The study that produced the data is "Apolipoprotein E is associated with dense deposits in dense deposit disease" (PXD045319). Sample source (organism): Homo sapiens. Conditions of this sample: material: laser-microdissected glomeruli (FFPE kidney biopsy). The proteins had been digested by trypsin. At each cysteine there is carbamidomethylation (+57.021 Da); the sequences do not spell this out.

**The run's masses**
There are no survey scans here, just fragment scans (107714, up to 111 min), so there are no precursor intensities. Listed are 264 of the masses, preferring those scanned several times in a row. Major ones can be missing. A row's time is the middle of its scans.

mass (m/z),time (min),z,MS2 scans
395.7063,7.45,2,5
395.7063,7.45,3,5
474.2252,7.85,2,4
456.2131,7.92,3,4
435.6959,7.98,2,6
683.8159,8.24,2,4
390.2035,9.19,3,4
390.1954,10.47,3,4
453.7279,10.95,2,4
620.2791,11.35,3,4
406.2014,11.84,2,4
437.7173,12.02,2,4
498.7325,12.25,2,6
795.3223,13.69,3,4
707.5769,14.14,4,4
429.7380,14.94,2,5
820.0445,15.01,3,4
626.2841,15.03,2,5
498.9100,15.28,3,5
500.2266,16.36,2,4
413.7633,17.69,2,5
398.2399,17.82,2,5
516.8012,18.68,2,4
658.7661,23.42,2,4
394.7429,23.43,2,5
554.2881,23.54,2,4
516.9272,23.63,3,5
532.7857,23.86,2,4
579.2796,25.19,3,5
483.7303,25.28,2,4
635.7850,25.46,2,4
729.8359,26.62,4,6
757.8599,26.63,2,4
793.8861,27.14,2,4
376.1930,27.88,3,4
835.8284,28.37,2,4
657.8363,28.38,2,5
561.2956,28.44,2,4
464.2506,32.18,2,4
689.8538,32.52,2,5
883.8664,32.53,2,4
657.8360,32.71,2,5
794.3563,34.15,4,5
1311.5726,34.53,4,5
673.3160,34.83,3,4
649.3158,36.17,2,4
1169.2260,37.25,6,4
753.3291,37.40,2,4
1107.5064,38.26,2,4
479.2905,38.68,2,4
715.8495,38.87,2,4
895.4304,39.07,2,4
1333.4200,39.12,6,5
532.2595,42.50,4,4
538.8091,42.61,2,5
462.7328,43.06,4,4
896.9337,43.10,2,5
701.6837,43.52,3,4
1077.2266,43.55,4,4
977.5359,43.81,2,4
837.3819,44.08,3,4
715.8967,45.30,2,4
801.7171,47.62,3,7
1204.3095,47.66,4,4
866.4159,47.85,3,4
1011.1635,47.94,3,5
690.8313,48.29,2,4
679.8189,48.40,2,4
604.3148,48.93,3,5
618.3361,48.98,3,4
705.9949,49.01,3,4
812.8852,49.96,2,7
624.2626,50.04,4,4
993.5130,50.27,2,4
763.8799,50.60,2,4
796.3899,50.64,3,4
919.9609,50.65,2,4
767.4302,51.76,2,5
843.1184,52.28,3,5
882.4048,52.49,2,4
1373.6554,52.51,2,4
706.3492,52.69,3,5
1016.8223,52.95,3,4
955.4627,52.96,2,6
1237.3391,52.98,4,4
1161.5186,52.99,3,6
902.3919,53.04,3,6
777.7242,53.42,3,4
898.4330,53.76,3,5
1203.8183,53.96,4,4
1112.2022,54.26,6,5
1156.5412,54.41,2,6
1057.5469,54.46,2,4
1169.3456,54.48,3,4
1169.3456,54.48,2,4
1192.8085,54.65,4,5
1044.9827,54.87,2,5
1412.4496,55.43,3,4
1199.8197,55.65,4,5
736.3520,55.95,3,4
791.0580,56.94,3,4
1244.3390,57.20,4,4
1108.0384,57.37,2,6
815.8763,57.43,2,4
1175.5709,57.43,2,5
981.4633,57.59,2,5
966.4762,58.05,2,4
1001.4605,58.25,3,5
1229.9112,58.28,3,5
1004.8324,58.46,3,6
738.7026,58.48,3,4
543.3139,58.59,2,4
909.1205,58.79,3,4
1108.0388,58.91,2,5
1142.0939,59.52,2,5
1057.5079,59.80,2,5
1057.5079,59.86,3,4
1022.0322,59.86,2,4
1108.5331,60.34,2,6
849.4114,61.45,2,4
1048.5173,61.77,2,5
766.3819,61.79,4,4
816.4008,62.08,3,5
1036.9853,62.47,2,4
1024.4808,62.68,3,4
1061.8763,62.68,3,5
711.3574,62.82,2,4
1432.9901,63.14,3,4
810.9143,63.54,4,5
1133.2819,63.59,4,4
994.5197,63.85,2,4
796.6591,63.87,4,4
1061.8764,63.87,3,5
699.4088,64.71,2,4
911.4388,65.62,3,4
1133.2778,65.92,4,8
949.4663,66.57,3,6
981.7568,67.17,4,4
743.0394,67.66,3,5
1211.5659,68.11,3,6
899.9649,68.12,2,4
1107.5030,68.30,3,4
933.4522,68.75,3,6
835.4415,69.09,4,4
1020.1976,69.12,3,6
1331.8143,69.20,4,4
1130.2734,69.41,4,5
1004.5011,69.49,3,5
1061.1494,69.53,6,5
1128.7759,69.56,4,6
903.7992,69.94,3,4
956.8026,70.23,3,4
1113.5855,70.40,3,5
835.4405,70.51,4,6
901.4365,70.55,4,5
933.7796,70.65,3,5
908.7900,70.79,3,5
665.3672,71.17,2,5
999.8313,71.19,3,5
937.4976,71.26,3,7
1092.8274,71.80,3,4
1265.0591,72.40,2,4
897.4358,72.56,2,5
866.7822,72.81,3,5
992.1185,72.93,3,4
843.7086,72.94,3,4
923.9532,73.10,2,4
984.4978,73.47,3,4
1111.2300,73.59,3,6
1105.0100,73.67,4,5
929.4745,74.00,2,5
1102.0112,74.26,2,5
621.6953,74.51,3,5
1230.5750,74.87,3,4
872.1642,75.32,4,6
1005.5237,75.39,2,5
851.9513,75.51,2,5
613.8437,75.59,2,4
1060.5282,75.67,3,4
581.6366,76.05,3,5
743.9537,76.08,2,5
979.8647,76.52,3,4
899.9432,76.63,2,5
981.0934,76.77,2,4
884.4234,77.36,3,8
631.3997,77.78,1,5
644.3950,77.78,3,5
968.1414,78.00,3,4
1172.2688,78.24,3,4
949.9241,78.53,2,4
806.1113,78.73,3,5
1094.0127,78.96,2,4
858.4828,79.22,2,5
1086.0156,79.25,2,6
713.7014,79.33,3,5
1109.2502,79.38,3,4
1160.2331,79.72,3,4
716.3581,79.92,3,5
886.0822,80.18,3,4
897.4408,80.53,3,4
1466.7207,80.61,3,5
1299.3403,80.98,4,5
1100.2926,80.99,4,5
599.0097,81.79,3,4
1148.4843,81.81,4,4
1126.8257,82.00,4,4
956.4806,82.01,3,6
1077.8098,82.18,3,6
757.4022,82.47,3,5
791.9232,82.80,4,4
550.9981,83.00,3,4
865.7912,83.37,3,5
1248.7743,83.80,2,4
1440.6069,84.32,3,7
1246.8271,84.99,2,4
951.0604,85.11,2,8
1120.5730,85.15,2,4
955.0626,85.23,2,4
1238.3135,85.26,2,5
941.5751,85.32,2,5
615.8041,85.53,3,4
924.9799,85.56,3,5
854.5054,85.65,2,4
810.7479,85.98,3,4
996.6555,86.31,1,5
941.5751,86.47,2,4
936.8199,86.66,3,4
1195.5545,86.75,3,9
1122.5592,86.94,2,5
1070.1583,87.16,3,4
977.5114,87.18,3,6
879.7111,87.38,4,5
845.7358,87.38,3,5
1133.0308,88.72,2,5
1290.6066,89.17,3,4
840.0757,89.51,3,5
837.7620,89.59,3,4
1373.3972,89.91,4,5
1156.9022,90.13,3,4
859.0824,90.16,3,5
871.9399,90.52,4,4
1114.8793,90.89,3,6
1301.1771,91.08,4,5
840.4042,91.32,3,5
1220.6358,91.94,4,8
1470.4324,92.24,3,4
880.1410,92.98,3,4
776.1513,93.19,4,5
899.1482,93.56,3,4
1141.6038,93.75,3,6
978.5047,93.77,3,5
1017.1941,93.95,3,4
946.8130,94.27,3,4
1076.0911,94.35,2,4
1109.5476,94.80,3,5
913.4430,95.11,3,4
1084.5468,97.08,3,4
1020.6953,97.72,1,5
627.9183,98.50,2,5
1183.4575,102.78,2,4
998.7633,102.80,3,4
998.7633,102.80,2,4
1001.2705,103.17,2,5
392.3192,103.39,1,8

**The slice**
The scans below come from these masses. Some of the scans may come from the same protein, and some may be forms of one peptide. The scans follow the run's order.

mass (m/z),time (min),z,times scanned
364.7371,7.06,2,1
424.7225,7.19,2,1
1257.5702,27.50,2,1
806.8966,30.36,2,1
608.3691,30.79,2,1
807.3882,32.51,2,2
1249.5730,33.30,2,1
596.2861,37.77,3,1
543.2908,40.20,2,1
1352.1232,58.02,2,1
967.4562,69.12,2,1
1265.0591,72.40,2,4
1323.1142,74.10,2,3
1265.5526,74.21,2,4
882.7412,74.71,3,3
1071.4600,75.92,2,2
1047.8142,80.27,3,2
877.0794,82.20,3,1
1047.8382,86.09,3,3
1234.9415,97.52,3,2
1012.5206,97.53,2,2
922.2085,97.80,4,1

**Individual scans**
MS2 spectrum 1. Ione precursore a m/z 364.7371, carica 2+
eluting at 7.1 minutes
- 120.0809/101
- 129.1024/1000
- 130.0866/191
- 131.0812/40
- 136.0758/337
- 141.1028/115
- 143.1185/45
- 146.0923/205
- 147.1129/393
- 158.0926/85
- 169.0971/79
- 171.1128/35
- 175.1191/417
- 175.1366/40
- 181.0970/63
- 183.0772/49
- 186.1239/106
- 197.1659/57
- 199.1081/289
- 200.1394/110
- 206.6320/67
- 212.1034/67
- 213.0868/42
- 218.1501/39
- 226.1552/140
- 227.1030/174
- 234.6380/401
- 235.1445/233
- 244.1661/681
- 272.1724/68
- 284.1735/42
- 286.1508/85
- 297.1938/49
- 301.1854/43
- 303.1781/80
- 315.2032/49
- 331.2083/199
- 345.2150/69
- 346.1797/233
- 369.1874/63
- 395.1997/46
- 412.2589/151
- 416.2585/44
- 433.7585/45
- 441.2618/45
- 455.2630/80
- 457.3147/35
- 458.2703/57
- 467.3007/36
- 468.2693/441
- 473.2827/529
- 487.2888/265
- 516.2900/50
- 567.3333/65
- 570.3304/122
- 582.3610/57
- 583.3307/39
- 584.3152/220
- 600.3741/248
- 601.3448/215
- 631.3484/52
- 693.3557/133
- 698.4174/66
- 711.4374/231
Fragment annotation:
129.10: y1-H2O
130.09: y1-NH3
147.11: y1
226.16: y2-H2O
235.14: y5-H2O++
244.17: y2
345.22: y3
416.26: y4
467.30: b5-H2O
487.29: y5
582.36: b6
600.37: y6
Match: KLAATPK 0.99
From: Histone H1.0 (H1-0, P07305)

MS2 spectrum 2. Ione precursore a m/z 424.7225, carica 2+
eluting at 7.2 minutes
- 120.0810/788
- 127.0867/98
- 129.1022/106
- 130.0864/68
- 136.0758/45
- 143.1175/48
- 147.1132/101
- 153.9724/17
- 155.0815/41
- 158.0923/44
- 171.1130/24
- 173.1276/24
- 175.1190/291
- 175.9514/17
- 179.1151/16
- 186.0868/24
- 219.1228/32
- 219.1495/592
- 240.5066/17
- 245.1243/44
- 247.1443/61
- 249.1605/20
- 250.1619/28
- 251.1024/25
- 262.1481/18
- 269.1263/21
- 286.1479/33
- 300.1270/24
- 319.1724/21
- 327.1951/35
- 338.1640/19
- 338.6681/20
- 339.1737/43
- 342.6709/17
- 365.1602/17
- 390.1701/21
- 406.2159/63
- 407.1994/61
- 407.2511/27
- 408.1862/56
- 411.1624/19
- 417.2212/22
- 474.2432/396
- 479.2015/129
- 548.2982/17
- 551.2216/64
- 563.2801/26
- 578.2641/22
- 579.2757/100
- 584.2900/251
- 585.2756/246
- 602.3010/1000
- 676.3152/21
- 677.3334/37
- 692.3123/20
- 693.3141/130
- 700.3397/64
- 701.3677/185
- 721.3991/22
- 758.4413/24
Fragment annotation:
120.08: Imm-F
158.09: y1-NH3
175.12: y1
186.09: int(QG)
219.15: a2
247.14: b2
286.15: y2-NH3
342.67: y6-NH3++
417.22: y3
474.24: y4
585.28: y5-NH3
602.30: y5
701.37: y6
Match: FVQGNQR 0.99
From: Collagen alpha-3(IV) chain (COL4A3, Q01955)

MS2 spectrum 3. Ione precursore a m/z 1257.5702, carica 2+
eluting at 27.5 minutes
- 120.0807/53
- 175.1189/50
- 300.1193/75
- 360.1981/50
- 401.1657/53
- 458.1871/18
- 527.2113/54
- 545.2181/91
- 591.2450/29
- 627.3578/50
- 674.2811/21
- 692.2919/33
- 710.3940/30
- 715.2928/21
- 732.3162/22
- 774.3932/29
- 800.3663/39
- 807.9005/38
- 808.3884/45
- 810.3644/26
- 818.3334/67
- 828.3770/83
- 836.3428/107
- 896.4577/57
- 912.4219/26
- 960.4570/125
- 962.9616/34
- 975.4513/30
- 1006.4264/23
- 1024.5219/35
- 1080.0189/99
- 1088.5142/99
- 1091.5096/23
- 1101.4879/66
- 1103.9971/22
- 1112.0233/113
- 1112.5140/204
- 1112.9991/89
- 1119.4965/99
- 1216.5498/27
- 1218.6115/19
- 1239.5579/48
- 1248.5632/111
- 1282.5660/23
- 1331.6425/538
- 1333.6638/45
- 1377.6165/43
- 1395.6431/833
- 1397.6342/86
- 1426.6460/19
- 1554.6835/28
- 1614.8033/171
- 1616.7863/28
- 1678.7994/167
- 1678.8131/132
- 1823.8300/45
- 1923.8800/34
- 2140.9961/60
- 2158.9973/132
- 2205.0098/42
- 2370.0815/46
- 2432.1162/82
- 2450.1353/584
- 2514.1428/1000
Fragment annotation:
120.08: Imm-F
175.12: y1
300.12: int(P[+15.9949]GE)
360.20: y3
401.17: int(P[+15.9949]GET)
458.19: int(P[+15.9949]GETG)
545.22: int(P[+15.9949]GETGS)
591.25: b6
627.36: y6
674.28: b7-H2O
692.29: b7
710.39: y7-CH4SO
774.39: y7
818.33: b9-H2O
836.34: b9
896.46: y9-CH4SO
960.46: y9
1024.52: y10-CH4SO
1088.51: y10
1101.49: b12-H2O
1119.50: b12
1248.56: p-H2O++
1331.64: y13-CH4SO
1395.64: y13
1554.68: b16
1614.80: y16-CH4SO
1678.80: y16
2205.01: y22-H2O
2370.08: y23
2514.14: p
Match: SGFP[+15.9949]GETGSP[+15.9949]GIP[+15.9949]GHQGEM[+15.9949]GPLGQR 0.70
From: Collagen alpha-3(IV) chain (COL4A3, Q01955), if the peptide is right

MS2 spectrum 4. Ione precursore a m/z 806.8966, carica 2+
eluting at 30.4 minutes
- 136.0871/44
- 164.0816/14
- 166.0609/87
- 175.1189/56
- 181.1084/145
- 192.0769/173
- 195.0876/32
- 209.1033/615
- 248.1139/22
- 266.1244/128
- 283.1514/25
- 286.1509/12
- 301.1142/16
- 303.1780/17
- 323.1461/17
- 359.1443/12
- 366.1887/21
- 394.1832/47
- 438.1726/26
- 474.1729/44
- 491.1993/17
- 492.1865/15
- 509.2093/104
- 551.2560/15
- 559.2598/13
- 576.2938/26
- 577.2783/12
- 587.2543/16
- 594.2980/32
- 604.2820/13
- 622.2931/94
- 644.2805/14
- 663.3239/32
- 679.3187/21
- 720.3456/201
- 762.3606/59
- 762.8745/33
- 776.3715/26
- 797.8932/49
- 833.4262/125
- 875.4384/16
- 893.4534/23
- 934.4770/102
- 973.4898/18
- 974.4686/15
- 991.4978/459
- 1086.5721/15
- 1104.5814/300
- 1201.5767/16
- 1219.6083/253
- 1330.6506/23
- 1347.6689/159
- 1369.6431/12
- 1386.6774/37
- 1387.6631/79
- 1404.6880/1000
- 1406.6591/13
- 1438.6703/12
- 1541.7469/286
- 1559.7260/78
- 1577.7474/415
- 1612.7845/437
Fragment annotation:
175.12: y1
181.11: a2
195.09: int(HG)
209.10: b2
248.11: b3-H2O
266.12: b3
286.15: y2-NH3
301.11: int(GQD)
303.18: y2
323.15: int(HGQ)
366.19: a4
394.18: b4
438.17: int(HGQD)
491.20: b5-H2O
492.19: b5-NH3
509.21: b5
559.26: y4-NH3
576.29: y4
594.30: a6
604.28: b6-H2O
622.29: b6
663.32: y5
679.32: b7
720.35: y6
797.89: p-H2O++
833.43: y7
875.44: b9-H2O
893.45: b9
934.48: y8
973.49: y9-H2O
974.47: y9-NH3
991.50: y9
1086.57: y10-H2O
1104.58: y10
1219.61: y11
1330.65: y12-NH3
1347.67: y12
1386.68: y13-H2O
1387.66: y13-NH3
1404.69: y13
1438.67: b14
1541.75: y14
1612.78: p
Match: AHGQDLGTLGSCLQR 0.99
From: Collagen alpha-3(IV) chain (COL4A3, Q01955)

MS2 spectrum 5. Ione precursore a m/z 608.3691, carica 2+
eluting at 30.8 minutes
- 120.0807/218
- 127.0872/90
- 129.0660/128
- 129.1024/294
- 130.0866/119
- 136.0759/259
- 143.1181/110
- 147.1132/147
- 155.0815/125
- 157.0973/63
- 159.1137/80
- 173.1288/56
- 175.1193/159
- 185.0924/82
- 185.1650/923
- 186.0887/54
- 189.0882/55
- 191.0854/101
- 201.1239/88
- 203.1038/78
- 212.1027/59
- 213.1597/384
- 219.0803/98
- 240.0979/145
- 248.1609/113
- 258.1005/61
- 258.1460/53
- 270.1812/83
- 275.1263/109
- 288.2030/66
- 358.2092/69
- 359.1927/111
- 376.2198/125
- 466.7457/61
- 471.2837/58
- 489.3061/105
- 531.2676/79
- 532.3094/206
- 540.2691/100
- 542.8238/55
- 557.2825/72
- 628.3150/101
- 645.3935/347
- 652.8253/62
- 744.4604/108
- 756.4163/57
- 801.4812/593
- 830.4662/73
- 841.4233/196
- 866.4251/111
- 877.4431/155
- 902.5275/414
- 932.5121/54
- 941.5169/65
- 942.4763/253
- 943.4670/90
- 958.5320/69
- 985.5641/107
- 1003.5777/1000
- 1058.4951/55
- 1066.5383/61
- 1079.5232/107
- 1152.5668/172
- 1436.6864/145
Fragment annotation:
129.10: y1-H2O
130.09: y1-NH3
147.11: y1
157.10: int(GV)
173.13: int(VT-CO)
185.09: int(TT-H2O)
185.17: a2
201.12: int(VT)
203.10: int(TT)
213.16: b2
248.16: y2
258.15: int(TGV)
270.18: int(LK[+27.9949])
358.21: y3-H2O
359.19: y3-NH3
376.22: y3
532.31: y4
542.82: y10-H2O++
645.39: y5
744.46: y6
801.48: y7
902.53: y8
985.56: y9-H2O
1003.58: y9
Match: LVTTGVLK[+27.9949]QTK 0.90
From: Histone H1.0 (H1-0, P07305)

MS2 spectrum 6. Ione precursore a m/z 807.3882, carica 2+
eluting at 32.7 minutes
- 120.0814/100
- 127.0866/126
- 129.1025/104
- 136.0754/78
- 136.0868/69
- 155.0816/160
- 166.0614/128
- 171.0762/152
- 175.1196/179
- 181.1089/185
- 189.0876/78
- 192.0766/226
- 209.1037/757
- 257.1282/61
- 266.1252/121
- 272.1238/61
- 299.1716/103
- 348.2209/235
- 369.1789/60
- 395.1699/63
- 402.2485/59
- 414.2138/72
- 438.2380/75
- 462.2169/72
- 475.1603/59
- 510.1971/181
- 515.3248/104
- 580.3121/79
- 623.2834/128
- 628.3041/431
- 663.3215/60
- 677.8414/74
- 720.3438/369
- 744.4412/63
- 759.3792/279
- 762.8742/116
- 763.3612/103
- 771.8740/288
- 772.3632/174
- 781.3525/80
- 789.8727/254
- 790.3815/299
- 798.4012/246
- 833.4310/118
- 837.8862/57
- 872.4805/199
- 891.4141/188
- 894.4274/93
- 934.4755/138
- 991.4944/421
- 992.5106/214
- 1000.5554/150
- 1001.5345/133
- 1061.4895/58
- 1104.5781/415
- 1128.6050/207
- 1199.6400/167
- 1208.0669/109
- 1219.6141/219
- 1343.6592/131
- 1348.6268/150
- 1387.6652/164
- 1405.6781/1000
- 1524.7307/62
Against scan 4, this peptide measures about 0.98 Da heavier. Shared peaks include scan 4's y1, y5, y6, y7, y8, y9, y10 and y11. Shifted by that mass: scan 4's b4 to 395.17, b5 to 510.20, b6 to 623.28, b9 to 894.43, y12 to 1348.63.
Fragment annotation:
175.12: y1
181.11: a2
209.10: b2
266.13: b3
395.17: b4
510.20: b5
623.28: b6
663.32: y5
720.34: y6
762.87: y14-H2O++
763.36: y14-NH3++
771.87: y14++
781.35: b8
833.43: y7
894.43: b9
934.48: y8
991.49: y9
1104.58: y10
1219.61: y11
1348.63: y12
1387.67: y13-H2O
1405.68: y13
1524.73: y14-H2O
Match: AHGQ[+0.9840]DLGTLGSCLQR 0.99
From: Collagen alpha-3(IV) chain (COL4A3, Q01955)

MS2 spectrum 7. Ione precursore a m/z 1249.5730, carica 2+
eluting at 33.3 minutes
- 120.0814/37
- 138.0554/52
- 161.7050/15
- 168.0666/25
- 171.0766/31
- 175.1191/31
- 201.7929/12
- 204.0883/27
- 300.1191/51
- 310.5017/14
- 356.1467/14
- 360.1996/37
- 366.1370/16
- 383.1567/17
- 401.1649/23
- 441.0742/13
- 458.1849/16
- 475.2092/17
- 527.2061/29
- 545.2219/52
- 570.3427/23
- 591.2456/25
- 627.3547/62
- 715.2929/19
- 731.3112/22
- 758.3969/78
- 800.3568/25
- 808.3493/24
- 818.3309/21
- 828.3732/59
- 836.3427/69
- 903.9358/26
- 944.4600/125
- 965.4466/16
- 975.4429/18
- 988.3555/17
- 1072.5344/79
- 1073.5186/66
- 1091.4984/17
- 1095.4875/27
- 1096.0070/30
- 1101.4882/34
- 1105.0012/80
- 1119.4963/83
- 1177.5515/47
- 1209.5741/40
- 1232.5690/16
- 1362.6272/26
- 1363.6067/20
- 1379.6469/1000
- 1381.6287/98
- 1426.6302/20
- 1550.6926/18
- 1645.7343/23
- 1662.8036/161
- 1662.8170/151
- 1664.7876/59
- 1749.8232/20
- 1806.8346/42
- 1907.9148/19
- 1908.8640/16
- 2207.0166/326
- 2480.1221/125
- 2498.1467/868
Fragment annotation:
120.08: Imm-F
171.08: int(P[+15.9949]G)
175.12: y1
300.12: int(P[+15.9949]GE)
360.20: y3
401.16: int(P[+15.9949]GET)
458.18: int(P[+15.9949]GETG)
545.22: int(P[+15.9949]GETGS)
570.34: y5
591.25: b6
627.35: y6
731.31: b8-H2O
758.40: y7
808.35: a9
818.33: b9-H2O
836.34: b9
903.94: y18++
944.46: y9
1072.53: y10
1091.50: a12
1095.49: y22-NH3++
1101.49: b12-H2O
1119.50: b12
1177.55: y23++
1209.57: y11
1362.63: y13-NH3
1379.65: y13
1426.63: b15
1662.80: y16
1749.82: y17
1806.83: y18
1907.91: y19
2207.02: y22
2498.15: p
Match: SGFP[+15.9949]GETGSP[+15.9949]GIP[+15.9949]GHQGEMGPLGQR 0.70
From: Collagen alpha-3(IV) chain (COL4A3, Q01955), if the peptide is right

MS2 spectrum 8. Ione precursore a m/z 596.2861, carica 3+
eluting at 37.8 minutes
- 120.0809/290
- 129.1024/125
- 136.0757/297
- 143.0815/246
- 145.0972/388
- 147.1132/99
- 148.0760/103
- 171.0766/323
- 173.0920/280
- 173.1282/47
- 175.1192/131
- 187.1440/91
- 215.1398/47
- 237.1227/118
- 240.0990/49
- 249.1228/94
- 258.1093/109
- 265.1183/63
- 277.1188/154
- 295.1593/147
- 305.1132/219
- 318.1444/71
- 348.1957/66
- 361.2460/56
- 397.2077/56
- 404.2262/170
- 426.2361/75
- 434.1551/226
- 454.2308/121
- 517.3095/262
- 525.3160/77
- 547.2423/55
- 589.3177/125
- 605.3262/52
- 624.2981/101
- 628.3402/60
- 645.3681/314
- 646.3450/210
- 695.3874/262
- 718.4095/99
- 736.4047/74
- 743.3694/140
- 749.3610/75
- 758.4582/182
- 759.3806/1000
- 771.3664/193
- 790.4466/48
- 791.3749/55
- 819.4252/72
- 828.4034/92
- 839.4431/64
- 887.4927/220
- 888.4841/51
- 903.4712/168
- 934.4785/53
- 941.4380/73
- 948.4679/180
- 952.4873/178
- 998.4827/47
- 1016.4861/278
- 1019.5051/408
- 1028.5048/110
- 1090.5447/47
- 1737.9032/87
Fragment annotation:
120.08: Imm-F
143.08: a2
171.08: b2
175.12: y1
240.10: int(P[+15.9949]GS-H2O)
258.11: int(P[+15.9949]GS)
295.16: y5++
318.14: int(P[+15.9949]GF)
397.21: int(P[+15.9949]P[+15.9949]GL)
426.24: a5
454.23: b5
525.32: y5-CH4SO
589.32: y5
624.30: b7
646.35: y6
695.39: y7-CH4SO
743.37: y15-H2O++
759.38: y7
771.37: b8
828.40: y8-H2O
839.44: y9-CH4SO
941.44: b10
952.49: y10-CH4SO
998.48: y10-H2O
1016.49: y10
Match: GP[+15.9949]P[+15.9949]GLP[+15.9949]GFP[+15.9949]GSP[+15.9949]GPM[+15.9949]GIR 0.55; GP[+15.9949]P[+15.9949]GLP[+15.9949]GFP[+15.9949]GSP[+15.9949]GP[+15.9949]MGIR 0.20
Positional isomers that this scan does not fully resolve.
From: Collagen alpha-3(IV) chain (COL4A3, Q01955), if the peptide is right

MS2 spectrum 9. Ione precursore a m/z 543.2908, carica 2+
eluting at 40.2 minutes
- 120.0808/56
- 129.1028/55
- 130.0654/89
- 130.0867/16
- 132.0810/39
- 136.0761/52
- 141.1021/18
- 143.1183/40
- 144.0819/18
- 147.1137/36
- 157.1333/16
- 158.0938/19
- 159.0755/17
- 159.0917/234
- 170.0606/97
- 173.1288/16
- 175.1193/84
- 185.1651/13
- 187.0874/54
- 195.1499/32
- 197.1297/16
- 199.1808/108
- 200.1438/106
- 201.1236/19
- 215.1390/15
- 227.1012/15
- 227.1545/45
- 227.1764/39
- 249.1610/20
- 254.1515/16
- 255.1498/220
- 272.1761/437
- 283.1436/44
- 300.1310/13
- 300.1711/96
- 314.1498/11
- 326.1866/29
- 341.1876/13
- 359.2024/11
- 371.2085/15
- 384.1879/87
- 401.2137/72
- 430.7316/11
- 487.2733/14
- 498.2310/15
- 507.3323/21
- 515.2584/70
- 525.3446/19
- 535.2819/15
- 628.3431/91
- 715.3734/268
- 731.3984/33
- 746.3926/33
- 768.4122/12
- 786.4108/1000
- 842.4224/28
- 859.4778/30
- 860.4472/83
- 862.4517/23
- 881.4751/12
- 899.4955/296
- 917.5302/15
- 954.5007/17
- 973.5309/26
Fragment annotation:
158.09: y1-NH3
159.08: int(AS)
159.09: Imm-W
173.13: int(SL-CO)
175.12: y1
201.12: int(SL)
227.10: int(PE)
272.18: a2
300.17: b2
371.21: b3
384.19: y3-NH3
401.21: y3
498.23: y4-NH3
515.26: y4
628.34: y5
715.37: y6
786.41: y7
899.50: y8
Match: WLASLNPER 0.99
From: Collagen alpha-3(IV) chain (COL4A3, Q01955)

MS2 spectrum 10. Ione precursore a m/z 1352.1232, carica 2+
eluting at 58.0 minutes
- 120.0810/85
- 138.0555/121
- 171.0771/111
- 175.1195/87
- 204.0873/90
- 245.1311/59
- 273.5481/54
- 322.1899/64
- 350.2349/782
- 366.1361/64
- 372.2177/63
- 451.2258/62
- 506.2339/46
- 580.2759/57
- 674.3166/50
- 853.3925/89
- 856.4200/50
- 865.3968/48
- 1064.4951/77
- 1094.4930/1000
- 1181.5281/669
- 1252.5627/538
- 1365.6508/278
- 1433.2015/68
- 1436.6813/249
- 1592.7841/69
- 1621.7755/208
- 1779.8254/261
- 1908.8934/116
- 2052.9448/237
Fragment annotation:
120.08: Imm-F
175.12: y1
245.13: b2
322.19: y2
451.23: y3
580.28: b5
853.39: y6
1094.49: y9
1181.53: y10
1252.56: y11
1365.65: y12
1436.68: y13
1621.78: y15
1779.83: y17
1908.89: y18
2052.94: y20
Match: IMFTSAGSEGTGQALASPGSCLEEFR 0.99
From: Collagen alpha-3(IV) chain (COL4A3, Q01955)

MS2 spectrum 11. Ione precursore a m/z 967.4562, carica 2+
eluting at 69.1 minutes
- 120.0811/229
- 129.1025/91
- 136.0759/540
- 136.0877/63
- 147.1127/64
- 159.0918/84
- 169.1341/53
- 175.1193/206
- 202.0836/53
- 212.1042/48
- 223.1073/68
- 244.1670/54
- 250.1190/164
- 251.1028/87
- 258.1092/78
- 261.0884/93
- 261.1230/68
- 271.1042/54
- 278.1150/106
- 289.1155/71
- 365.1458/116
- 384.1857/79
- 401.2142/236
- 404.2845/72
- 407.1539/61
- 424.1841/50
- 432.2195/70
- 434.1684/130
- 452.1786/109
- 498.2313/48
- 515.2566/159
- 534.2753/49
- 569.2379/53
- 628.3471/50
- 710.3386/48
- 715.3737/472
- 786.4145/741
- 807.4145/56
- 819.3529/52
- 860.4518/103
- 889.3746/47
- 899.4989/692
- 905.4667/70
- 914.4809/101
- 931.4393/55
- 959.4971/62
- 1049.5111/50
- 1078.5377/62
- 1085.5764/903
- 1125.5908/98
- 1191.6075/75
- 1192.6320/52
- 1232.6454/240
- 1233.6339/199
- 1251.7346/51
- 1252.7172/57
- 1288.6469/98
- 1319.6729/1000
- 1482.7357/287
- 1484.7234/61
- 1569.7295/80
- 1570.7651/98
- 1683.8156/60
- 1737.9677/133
Relative to scan 9, the neutral mass is about 848.33 Da heavier. Recurring here: that scan's y1, y3, y4, y5, y6, y7 and y8.
Fragment annotation:
120.08: Imm-F
136.08: Imm-Y
159.09: Imm-W
175.12: y1
202.08: int(SN)
212.10: int(NP)
223.11: a2
251.10: b2
271.10: int(SNS-H2O)
289.12: int(SNS)
365.15: b3
384.19: y3-NH3
401.21: y3
424.18: a4
434.17: b4-H2O
452.18: b4
498.23: y4-NH3
515.26: y4
534.28: int(SFWL)
628.35: y5
715.37: y6
786.41: y7
899.50: y8
1085.58: y9
1232.65: y10
1319.67: y11
1482.74: y12
1683.82: y14
Match: YSNSYSFWLASLNPER 0.99
From: Collagen alpha-3(IV) chain (COL4A3, Q01955)

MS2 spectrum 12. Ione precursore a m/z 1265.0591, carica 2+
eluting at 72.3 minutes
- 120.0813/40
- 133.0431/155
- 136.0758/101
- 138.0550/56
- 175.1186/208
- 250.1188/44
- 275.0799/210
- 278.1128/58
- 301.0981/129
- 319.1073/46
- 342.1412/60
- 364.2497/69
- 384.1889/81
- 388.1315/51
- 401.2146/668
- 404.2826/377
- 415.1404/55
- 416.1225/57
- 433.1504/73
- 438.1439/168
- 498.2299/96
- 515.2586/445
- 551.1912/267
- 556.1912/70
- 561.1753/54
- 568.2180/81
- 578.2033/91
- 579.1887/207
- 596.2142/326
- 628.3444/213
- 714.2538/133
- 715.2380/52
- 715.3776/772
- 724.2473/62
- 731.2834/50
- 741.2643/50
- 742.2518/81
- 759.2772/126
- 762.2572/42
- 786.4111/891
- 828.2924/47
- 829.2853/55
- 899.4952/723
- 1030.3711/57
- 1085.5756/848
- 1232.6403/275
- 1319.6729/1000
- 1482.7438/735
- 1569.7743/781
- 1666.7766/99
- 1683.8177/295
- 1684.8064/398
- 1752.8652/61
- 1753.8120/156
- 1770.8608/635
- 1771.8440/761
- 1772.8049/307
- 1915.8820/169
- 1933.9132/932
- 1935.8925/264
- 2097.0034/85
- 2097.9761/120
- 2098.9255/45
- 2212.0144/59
Against scan 11, this peptide measures about 595.21 Da heavier. Recurring here: scan 11's y6, y7, y8, y9, y10, y11, y12 and y14.
Fragment annotation:
120.08: Imm-F
133.04: Imm-C(cam)
136.08: Imm-Y
175.12: y1
250.12: int(NY-CO)
275.08: int(CN)
278.11: int(NY)
301.10: b3-H2O
319.11: b3
384.19: y3-NH3
401.21: y3
415.14: b4-H2O
416.12: b4-NH3
433.15: b4
438.14: int(CNY)
498.23: y4-NH3
515.26: y4
568.22: a5
578.20: b5-H2O
579.19: b5-NH3
596.21: b5
628.34: y5
715.38: y6
731.28: a6
741.26: b6-H2O
742.25: b6-NH3
759.28: b6
786.41: y7
828.29: b7-H2O
829.29: b7-NH3
899.50: y8
1085.58: y9
1232.64: y10
1319.67: y11
1482.74: y12
1569.77: y13
1666.78: y14-NH3
1683.82: y14
1753.81: y15-NH3
1770.86: y15
1933.91: y16
Match: GTCNYYSNSYSFWLASLNPER 0.99
From: Collagen alpha-3(IV) chain (COL4A3, Q01955)

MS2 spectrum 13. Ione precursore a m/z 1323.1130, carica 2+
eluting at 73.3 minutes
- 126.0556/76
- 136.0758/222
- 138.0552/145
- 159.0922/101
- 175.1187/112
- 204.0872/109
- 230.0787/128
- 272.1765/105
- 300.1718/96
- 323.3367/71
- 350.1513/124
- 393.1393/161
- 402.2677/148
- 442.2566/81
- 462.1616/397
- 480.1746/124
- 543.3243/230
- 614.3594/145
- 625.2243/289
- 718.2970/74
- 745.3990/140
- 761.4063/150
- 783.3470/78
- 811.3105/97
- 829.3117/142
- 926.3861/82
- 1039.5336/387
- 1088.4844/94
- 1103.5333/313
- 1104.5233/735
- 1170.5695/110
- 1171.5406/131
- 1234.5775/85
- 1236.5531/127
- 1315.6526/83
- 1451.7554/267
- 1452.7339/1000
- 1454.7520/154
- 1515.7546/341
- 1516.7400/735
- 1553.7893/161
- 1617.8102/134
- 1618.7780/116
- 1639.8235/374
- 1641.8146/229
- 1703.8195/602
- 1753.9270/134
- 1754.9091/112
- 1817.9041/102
Fragment annotation:
136.08: Imm-Y
159.09: Imm-W
175.12: y1
230.08: b2
393.14: b3
462.16: b4-H2O
480.17: b4
543.32: y5
614.36: y6
625.22: b5-H2O
745.40: y7
811.31: b6-H2O
829.31: b6
1039.53: y10-CH4SO
1103.53: y10
1170.57: y11-CH4SO
1234.58: y11
1451.76: y14-CH4SO
1515.75: y14
1639.82: y16-CH4SO
1703.82: y16
Match: NDYSYWLSTPALMPM[+15.9949]NMAPITGR 0.75; NDYSYWLSTPALMPMNM[+15.9949]APITGR 0.20
Positional isomers that this scan does not fully resolve.
From: Collagen alpha-3(IV) chain (COL4A3, Q01955)

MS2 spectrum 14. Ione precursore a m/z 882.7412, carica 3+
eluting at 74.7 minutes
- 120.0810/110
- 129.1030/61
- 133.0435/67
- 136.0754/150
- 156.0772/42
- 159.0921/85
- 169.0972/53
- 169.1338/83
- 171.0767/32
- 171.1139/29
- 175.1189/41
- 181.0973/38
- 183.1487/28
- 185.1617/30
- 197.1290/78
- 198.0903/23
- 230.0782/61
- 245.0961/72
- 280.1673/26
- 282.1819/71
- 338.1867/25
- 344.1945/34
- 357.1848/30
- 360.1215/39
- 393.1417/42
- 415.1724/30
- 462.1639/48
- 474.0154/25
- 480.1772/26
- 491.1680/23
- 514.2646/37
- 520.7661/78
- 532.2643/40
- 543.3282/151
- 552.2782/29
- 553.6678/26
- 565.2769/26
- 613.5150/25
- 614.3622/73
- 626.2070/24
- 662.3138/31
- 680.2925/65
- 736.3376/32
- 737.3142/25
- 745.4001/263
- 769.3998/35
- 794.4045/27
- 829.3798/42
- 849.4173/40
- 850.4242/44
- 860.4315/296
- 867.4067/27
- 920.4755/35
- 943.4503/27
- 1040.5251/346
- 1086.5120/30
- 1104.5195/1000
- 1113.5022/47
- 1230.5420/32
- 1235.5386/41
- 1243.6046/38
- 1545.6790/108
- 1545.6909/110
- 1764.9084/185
Fragment annotation:
136.08: Imm-Y
159.09: Imm-W
169.10: int(PA)
175.12: y1
230.08: b2
245.10: int(MP[+15.9949])
282.18: int(PAL)
360.12: int(P[+15.9949]MN[+0.9840])
393.14: b3
462.16: b4-H2O
480.18: b4
543.33: y5
614.36: y6
626.21: b5-NH3
745.40: y7
860.43: y8
1086.51: y10-H2O
1104.52: y10
Match: NDYSYWLSTPALMP[+15.9949]MN[+0.9840]MAPITGR 0.50; NDYSYWLSTPALMPM[+15.9949]N[+0.9840]MAPITGR 0.40
Positional isomers that this scan does not fully resolve.
From: Collagen alpha-3(IV) chain (COL4A3, Q01955)

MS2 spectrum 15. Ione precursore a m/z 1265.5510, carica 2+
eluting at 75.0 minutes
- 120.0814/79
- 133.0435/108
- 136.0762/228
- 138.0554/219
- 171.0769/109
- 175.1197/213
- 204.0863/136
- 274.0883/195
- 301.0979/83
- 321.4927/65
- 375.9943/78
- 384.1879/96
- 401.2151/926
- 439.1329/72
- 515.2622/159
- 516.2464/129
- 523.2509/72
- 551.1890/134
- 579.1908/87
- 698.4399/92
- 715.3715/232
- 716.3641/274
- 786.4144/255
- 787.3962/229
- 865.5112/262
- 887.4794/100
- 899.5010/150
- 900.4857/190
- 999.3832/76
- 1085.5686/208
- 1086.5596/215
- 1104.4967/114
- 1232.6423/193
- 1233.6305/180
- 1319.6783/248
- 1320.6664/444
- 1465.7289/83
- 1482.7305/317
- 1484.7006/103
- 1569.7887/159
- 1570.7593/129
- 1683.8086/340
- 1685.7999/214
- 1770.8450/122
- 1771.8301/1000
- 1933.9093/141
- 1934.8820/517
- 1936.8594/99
Compared with scan 12, this peptide measures about 0.98 Da heavier. The peaks in common include that scan's y9, y10, y11, y12, y13, y14, y15 and y16.
Fragment annotation:
120.08: Imm-F
133.04: Imm-C(cam)
136.08: Imm-Y
175.12: y1
301.10: b3-H2O
384.19: y3-NH3
401.22: y3
515.26: y4
579.19: b5-H2O
715.37: y6
786.41: y7
899.50: y8
1085.57: y9
1232.64: y10
1319.68: y11
1465.73: y12-NH3
1482.73: y12
1569.79: y13
1683.81: y14
1770.85: y15
1933.91: y16
Match: GTCN[+0.9840]YYSNSYSFWLASLNPER 0.60; GTCNYYSNSYSFWLASLN[+0.9840]PER 0.20; GTCNYYSN[+0.9840]SYSFWLASLNPER 0.10
Positional isomers that this scan does not fully resolve.
From: Collagen alpha-3(IV) chain (COL4A3, Q01955)

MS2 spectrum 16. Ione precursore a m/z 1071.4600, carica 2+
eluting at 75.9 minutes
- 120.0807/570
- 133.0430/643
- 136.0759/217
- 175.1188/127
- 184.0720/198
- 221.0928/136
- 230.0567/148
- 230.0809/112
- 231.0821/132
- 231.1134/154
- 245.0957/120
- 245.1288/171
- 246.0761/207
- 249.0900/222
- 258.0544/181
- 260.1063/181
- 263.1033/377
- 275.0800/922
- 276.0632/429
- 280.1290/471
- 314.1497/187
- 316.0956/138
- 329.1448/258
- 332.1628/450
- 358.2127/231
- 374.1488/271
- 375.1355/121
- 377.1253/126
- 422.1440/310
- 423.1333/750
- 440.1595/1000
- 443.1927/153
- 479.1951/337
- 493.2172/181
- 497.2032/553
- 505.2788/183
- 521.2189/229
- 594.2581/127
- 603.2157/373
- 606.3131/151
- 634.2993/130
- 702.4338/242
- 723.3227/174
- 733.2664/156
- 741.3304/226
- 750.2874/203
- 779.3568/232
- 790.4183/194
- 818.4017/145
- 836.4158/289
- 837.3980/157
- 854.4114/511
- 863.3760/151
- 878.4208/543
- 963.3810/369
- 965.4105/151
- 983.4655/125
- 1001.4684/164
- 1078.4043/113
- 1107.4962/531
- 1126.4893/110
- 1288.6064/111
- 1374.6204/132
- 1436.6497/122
Fragment annotation:
120.08: Imm-F
133.04: Imm-C(cam)
231.11: b2-H2O
245.10: int(M[+15.9949]P)
245.13: int(PF)
249.09: int(TM[+15.9949])
260.11: int(VC)
263.10: y2-NH3
275.08: int(CN)
280.13: y2
329.14: int(VND)
332.16: b3-H2O
358.21: int(PFL)
374.15: int(CNV)
375.14: int(DVC)
423.13: y3-NH3
440.16: y3
479.20: b4-H2O
497.20: b4
505.28: int(PFLF)
521.22: y4-H2O
594.26: b5
723.32: b6-H2O
741.33: b6
750.29: y6-H2O
779.36: int(PFLFCN)
790.42: b7-CH4SO
854.41: b7
983.47: b8-H2O
1374.62: b11
Match: FTTM[+15.9949]PFLFCNVNDVCNF 0.99
From: Collagen alpha-3(IV) chain (COL4A3, Q01955)

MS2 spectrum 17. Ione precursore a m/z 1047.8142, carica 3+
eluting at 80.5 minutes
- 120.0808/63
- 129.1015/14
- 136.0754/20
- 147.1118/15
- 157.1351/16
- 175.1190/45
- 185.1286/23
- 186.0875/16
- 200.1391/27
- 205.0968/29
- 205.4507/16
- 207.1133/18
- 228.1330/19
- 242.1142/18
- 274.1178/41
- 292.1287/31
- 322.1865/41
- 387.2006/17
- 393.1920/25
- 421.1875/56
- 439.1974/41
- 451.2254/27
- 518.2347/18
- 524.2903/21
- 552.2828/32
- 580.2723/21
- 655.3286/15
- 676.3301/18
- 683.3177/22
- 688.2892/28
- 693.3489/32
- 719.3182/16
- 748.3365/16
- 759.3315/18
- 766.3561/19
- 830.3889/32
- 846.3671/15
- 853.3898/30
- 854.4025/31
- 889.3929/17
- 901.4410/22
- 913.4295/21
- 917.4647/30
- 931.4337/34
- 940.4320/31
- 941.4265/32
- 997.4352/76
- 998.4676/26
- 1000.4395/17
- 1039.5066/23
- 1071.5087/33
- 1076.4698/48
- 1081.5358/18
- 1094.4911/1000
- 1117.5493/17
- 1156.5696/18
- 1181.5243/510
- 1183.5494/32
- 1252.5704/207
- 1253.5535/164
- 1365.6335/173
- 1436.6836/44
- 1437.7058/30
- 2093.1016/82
Compared with scan 10, this peptide measures about 438.19 Da heavier. The peaks in common include that scan's y2, y3, y6, y9, y10, y11, y12 and y13. Shifted by that mass: scan 10's b2 to 683.32 (b6 here).
Fragment annotation:
120.08: Imm-F
157.14: int(AL-CO)
175.12: y1
185.13: int(AL)
186.09: int(GQ)
205.10: b2
242.11: int(SPG)
274.12: b3-H2O
292.13: b3
322.19: y2
421.19: b4-H2O
439.20: b4
451.23: y3
552.28: b5
580.27: y4
655.33: a6
676.33: y5-NH3
683.32: b6
693.35: y5
830.39: b7
853.39: y6
913.43: b8-H2O
931.43: b8
940.43: y7
997.44: y8
998.47: y19++
1071.51: b10-H2O
1076.47: y9-H2O
1094.49: y9
1181.52: y10
1252.57: y11
1365.63: y12
1436.68: y13
Match: GFSFIMFTSAGSEGTGQALASPGSCLEEFR 0.99
From: Collagen alpha-3(IV) chain (COL4A3, Q01955)

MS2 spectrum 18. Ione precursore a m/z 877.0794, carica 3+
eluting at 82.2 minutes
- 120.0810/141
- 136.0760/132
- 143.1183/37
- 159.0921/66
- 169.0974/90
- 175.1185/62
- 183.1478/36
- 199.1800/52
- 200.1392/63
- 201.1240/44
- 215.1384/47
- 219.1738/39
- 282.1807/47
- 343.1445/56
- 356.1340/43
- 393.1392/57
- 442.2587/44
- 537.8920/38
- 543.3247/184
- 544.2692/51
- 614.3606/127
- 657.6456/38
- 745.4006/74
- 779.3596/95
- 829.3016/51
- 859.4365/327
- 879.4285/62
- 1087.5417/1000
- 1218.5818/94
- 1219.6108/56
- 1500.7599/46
Fragment annotation:
136.08: Imm-Y
159.09: Imm-W
169.10: int(PA)
175.12: y1
201.12: int(LS)
215.14: int(IT)
282.18: int(PAL)
343.14: int(PMN)
393.14: b3
543.32: y5
544.27: y10++
614.36: y6
745.40: y7
829.30: b6
859.44: y8
1087.54: y10
1218.58: y11
Match: NDYSYWLSTPALMPMNMAPITGR 0.90
From: Collagen alpha-3(IV) chain (COL4A3, Q01955)

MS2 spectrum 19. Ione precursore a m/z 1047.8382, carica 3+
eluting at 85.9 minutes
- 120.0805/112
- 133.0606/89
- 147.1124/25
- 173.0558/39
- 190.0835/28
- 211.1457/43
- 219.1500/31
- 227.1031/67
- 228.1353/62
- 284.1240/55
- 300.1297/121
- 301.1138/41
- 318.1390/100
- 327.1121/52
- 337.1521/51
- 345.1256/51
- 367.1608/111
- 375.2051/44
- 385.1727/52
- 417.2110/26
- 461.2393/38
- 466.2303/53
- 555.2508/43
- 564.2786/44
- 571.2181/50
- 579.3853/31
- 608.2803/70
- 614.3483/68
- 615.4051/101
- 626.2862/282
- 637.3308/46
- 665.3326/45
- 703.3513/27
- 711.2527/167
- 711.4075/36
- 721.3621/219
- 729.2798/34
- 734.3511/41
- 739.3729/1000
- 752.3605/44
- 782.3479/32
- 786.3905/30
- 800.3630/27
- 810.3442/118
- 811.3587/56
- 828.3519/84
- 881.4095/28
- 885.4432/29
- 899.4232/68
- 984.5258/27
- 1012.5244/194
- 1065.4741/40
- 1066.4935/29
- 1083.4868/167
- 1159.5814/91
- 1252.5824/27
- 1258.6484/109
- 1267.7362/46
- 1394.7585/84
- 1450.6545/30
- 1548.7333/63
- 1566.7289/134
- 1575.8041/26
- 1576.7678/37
Fragment annotation:
120.08: Imm-F
133.06: y1
173.06: y2-NH3
190.08: y2
211.15: int(IP)
227.10: int(PE)
228.14: int(VQ)
284.12: int(PEG)
300.13: y3-H2O
301.11: y3-NH3
318.14: y3
327.11: int(PSC-H2O)
345.13: int(PSC)
375.21: int(FVQ)
385.17: int(PEGT)
417.21: y4
461.24: int(PLYS)
555.25: b5
564.28: y5
571.22: int(PSCPE)
608.28: b6-H2O
626.29: b6
665.33: int(PLYSGF)
721.36: b7-H2O
739.37: b7
1065.47: b10-H2O
1083.49: b10
1450.65: b14-NH3
1548.73: b15-H2O
1566.73: b15
1575.80: y14
Match: HSQTTAIPSCPEGTVPLYSGFSFLFVQGN 0.90
From: Collagen alpha-3(IV) chain (COL4A3, Q01955)

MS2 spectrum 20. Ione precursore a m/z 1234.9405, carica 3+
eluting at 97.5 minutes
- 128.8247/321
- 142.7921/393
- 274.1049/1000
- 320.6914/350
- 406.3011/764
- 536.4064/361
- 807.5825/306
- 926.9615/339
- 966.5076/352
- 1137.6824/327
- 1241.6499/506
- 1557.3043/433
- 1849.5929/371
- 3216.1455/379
Fragment annotation:
274.10: b3
926.96: y16++
Match: SADMWSFAVLLWELVTREVPFADLSNM[+15.9949]EIGMK with an M+1 precursor 0.25; SADMWSFAVLLWELVTREVPFADLSNMEIGM[+15.9949]K with an M+1 precursor 0.20; SADMWSFAVLLWELVTREVP[+15.9949]FADLSNMEIGMK with an M+1 precursor 0.10
Positional isomers that this scan does not fully resolve.
From: Scaffold protein ILK (ILK, Q13418), if the peptide is right

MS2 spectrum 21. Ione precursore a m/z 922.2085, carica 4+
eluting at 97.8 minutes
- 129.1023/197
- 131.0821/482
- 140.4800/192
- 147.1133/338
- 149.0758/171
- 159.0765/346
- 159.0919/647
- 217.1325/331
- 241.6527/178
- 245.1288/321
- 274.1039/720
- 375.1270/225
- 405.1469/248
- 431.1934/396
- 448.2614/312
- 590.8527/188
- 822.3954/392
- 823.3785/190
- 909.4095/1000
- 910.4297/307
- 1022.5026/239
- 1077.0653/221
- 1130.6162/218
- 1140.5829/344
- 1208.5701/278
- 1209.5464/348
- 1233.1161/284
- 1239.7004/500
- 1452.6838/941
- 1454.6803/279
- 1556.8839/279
Fragment annotation:
129.10: y1-H2O
131.08: a2
147.11: y1
159.08: b2
159.09: Imm-W
217.13: int(PF-CO)
245.13: int(PF)
274.10: b3
405.15: b4
431.19: int(PFAD)
448.26: y4
822.40: y7
909.41: y8
910.43: y16-NH3++
1022.50: y9
1208.57: y11
1233.12: y21++
1452.68: y13
Match: SADMWSFAVLLWELVTREVPFADLSNMEIGMK 0.90
From: Scaffold protein ILK (ILK, Q13418)

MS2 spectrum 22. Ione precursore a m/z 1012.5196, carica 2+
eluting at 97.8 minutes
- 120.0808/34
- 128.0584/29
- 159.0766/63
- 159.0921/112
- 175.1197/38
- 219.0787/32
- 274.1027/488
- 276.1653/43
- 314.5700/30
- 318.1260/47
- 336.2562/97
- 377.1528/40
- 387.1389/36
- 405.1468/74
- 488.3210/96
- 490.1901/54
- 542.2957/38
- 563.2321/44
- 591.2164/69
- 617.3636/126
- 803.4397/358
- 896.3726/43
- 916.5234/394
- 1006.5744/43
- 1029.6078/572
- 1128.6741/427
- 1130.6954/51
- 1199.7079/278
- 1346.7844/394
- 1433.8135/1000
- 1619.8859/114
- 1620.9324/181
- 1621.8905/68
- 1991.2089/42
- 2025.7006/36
Relative to scan 21, this peptide measures about 1661.78 Da lighter. Recurring here: that scan's b2, b3 and b4.
Fragment annotation:
120.08: Imm-F
159.08: b2
159.09: Imm-W
175.12: y1
274.10: b3
276.17: y2
318.13: int(MW)
387.14: b4-H2O
405.15: b4
488.32: y4
542.30: int(LLWE)
591.22: b5
617.36: y5
803.44: y6
896.37: b8
916.52: y7
1029.61: y8
1128.67: y9
1199.71: y10
1346.78: y11
1433.81: y12
1619.89: y13
Match: SADMWSFAVLLWELVTR 0.99
From: Scaffold protein ILK (ILK, Q13418)

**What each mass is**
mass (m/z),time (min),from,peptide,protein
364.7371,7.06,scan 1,KLAATPK,H1-0
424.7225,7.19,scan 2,FVQGNQR,COL4A3
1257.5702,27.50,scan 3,SGFP[+15.9949]GETGSP[+15.9949]GIP[+15.9949]GHQGEM[+15.9949]GPLGQR (uncertain),"COL4A3, if the peptide is right"
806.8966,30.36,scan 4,AHGQDLGTLGSCLQR,COL4A3
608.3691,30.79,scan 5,LVTTGVLK[+27.9949]QTK,H1-0
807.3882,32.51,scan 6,AHGQ[+0.9840]DLGTLGSCLQR,COL4A3
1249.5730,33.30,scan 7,SGFP[+15.9949]GETGSP[+15.9949]GIP[+15.9949]GHQGEMGPLGQR (uncertain),"COL4A3, if the peptide is right"
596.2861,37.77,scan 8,GP[+15.9949]P[+15.9949]GLP[+15.9949]GFP[+15.9949]GSP[+15.9949]GPM[+15.9949]GIR (uncertain),"COL4A3, if the peptide is right"
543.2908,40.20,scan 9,WLASLNPER,COL4A3
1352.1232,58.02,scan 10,IMFTSAGSEGTGQALASPGSCLEEFR,COL4A3
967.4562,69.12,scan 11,YSNSYSFWLASLNPER,COL4A3
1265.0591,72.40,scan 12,GTCNYYSNSYSFWLASLNPER,COL4A3
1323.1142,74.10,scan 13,NDYSYWLSTPALMPM[+15.9949]NMAPITGR (site uncertain),COL4A3
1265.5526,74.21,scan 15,GTCN[+0.9840]YYSNSYSFWLASLNPER (site uncertain),COL4A3
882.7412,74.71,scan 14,NDYSYWLSTPALMP[+15.9949]MN[+0.9840]MAPITGR (site uncertain),COL4A3
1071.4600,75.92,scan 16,FTTM[+15.9949]PFLFCNVNDVCNF,COL4A3
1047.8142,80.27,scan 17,GFSFIMFTSAGSEGTGQALASPGSCLEEFR,COL4A3
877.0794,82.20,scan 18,NDYSYWLSTPALMPMNMAPITGR,COL4A3
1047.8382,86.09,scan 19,HSQTTAIPSCPEGTVPLYSGFSFLFVQGN,COL4A3
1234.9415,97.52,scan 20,SADMWSFAVLLWELVTREVPFADLSNM[+15.9949]EIGMK with an M+1 precursor (only a guess),"ILK, if the peptide is right"
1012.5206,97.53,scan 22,SADMWSFAVLLWELVTR,ILK
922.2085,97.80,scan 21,SADMWSFAVLLWELVTREVPFADLSNMEIGMK,ILK

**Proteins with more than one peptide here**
- Scans 1 and 5: 2 peptides of Histone H1.0 (H1-0, P07305). These scans cover residues 75-85 and 149-155 of its 194 residues.
- Scans 2, 4, 6, 9, 10, 11, 12, 13, 14, 15, 16, 17, 18 and 19: 10 peptides of Collagen alpha-3(IV) chain (COL4A3, Q01955). These scans cover residues 1451-1513, 1517-1539, 1580-1609 and 1620-1640 of its 1670 residues. Scans 3, 7 and 8 may belong here too.
- Scans 21 and 22: 2 peptides of Scaffold protein ILK (ILK, Q13418). These scans cover residues 372-403 of its 452 residues. Scan 20 may belong here too.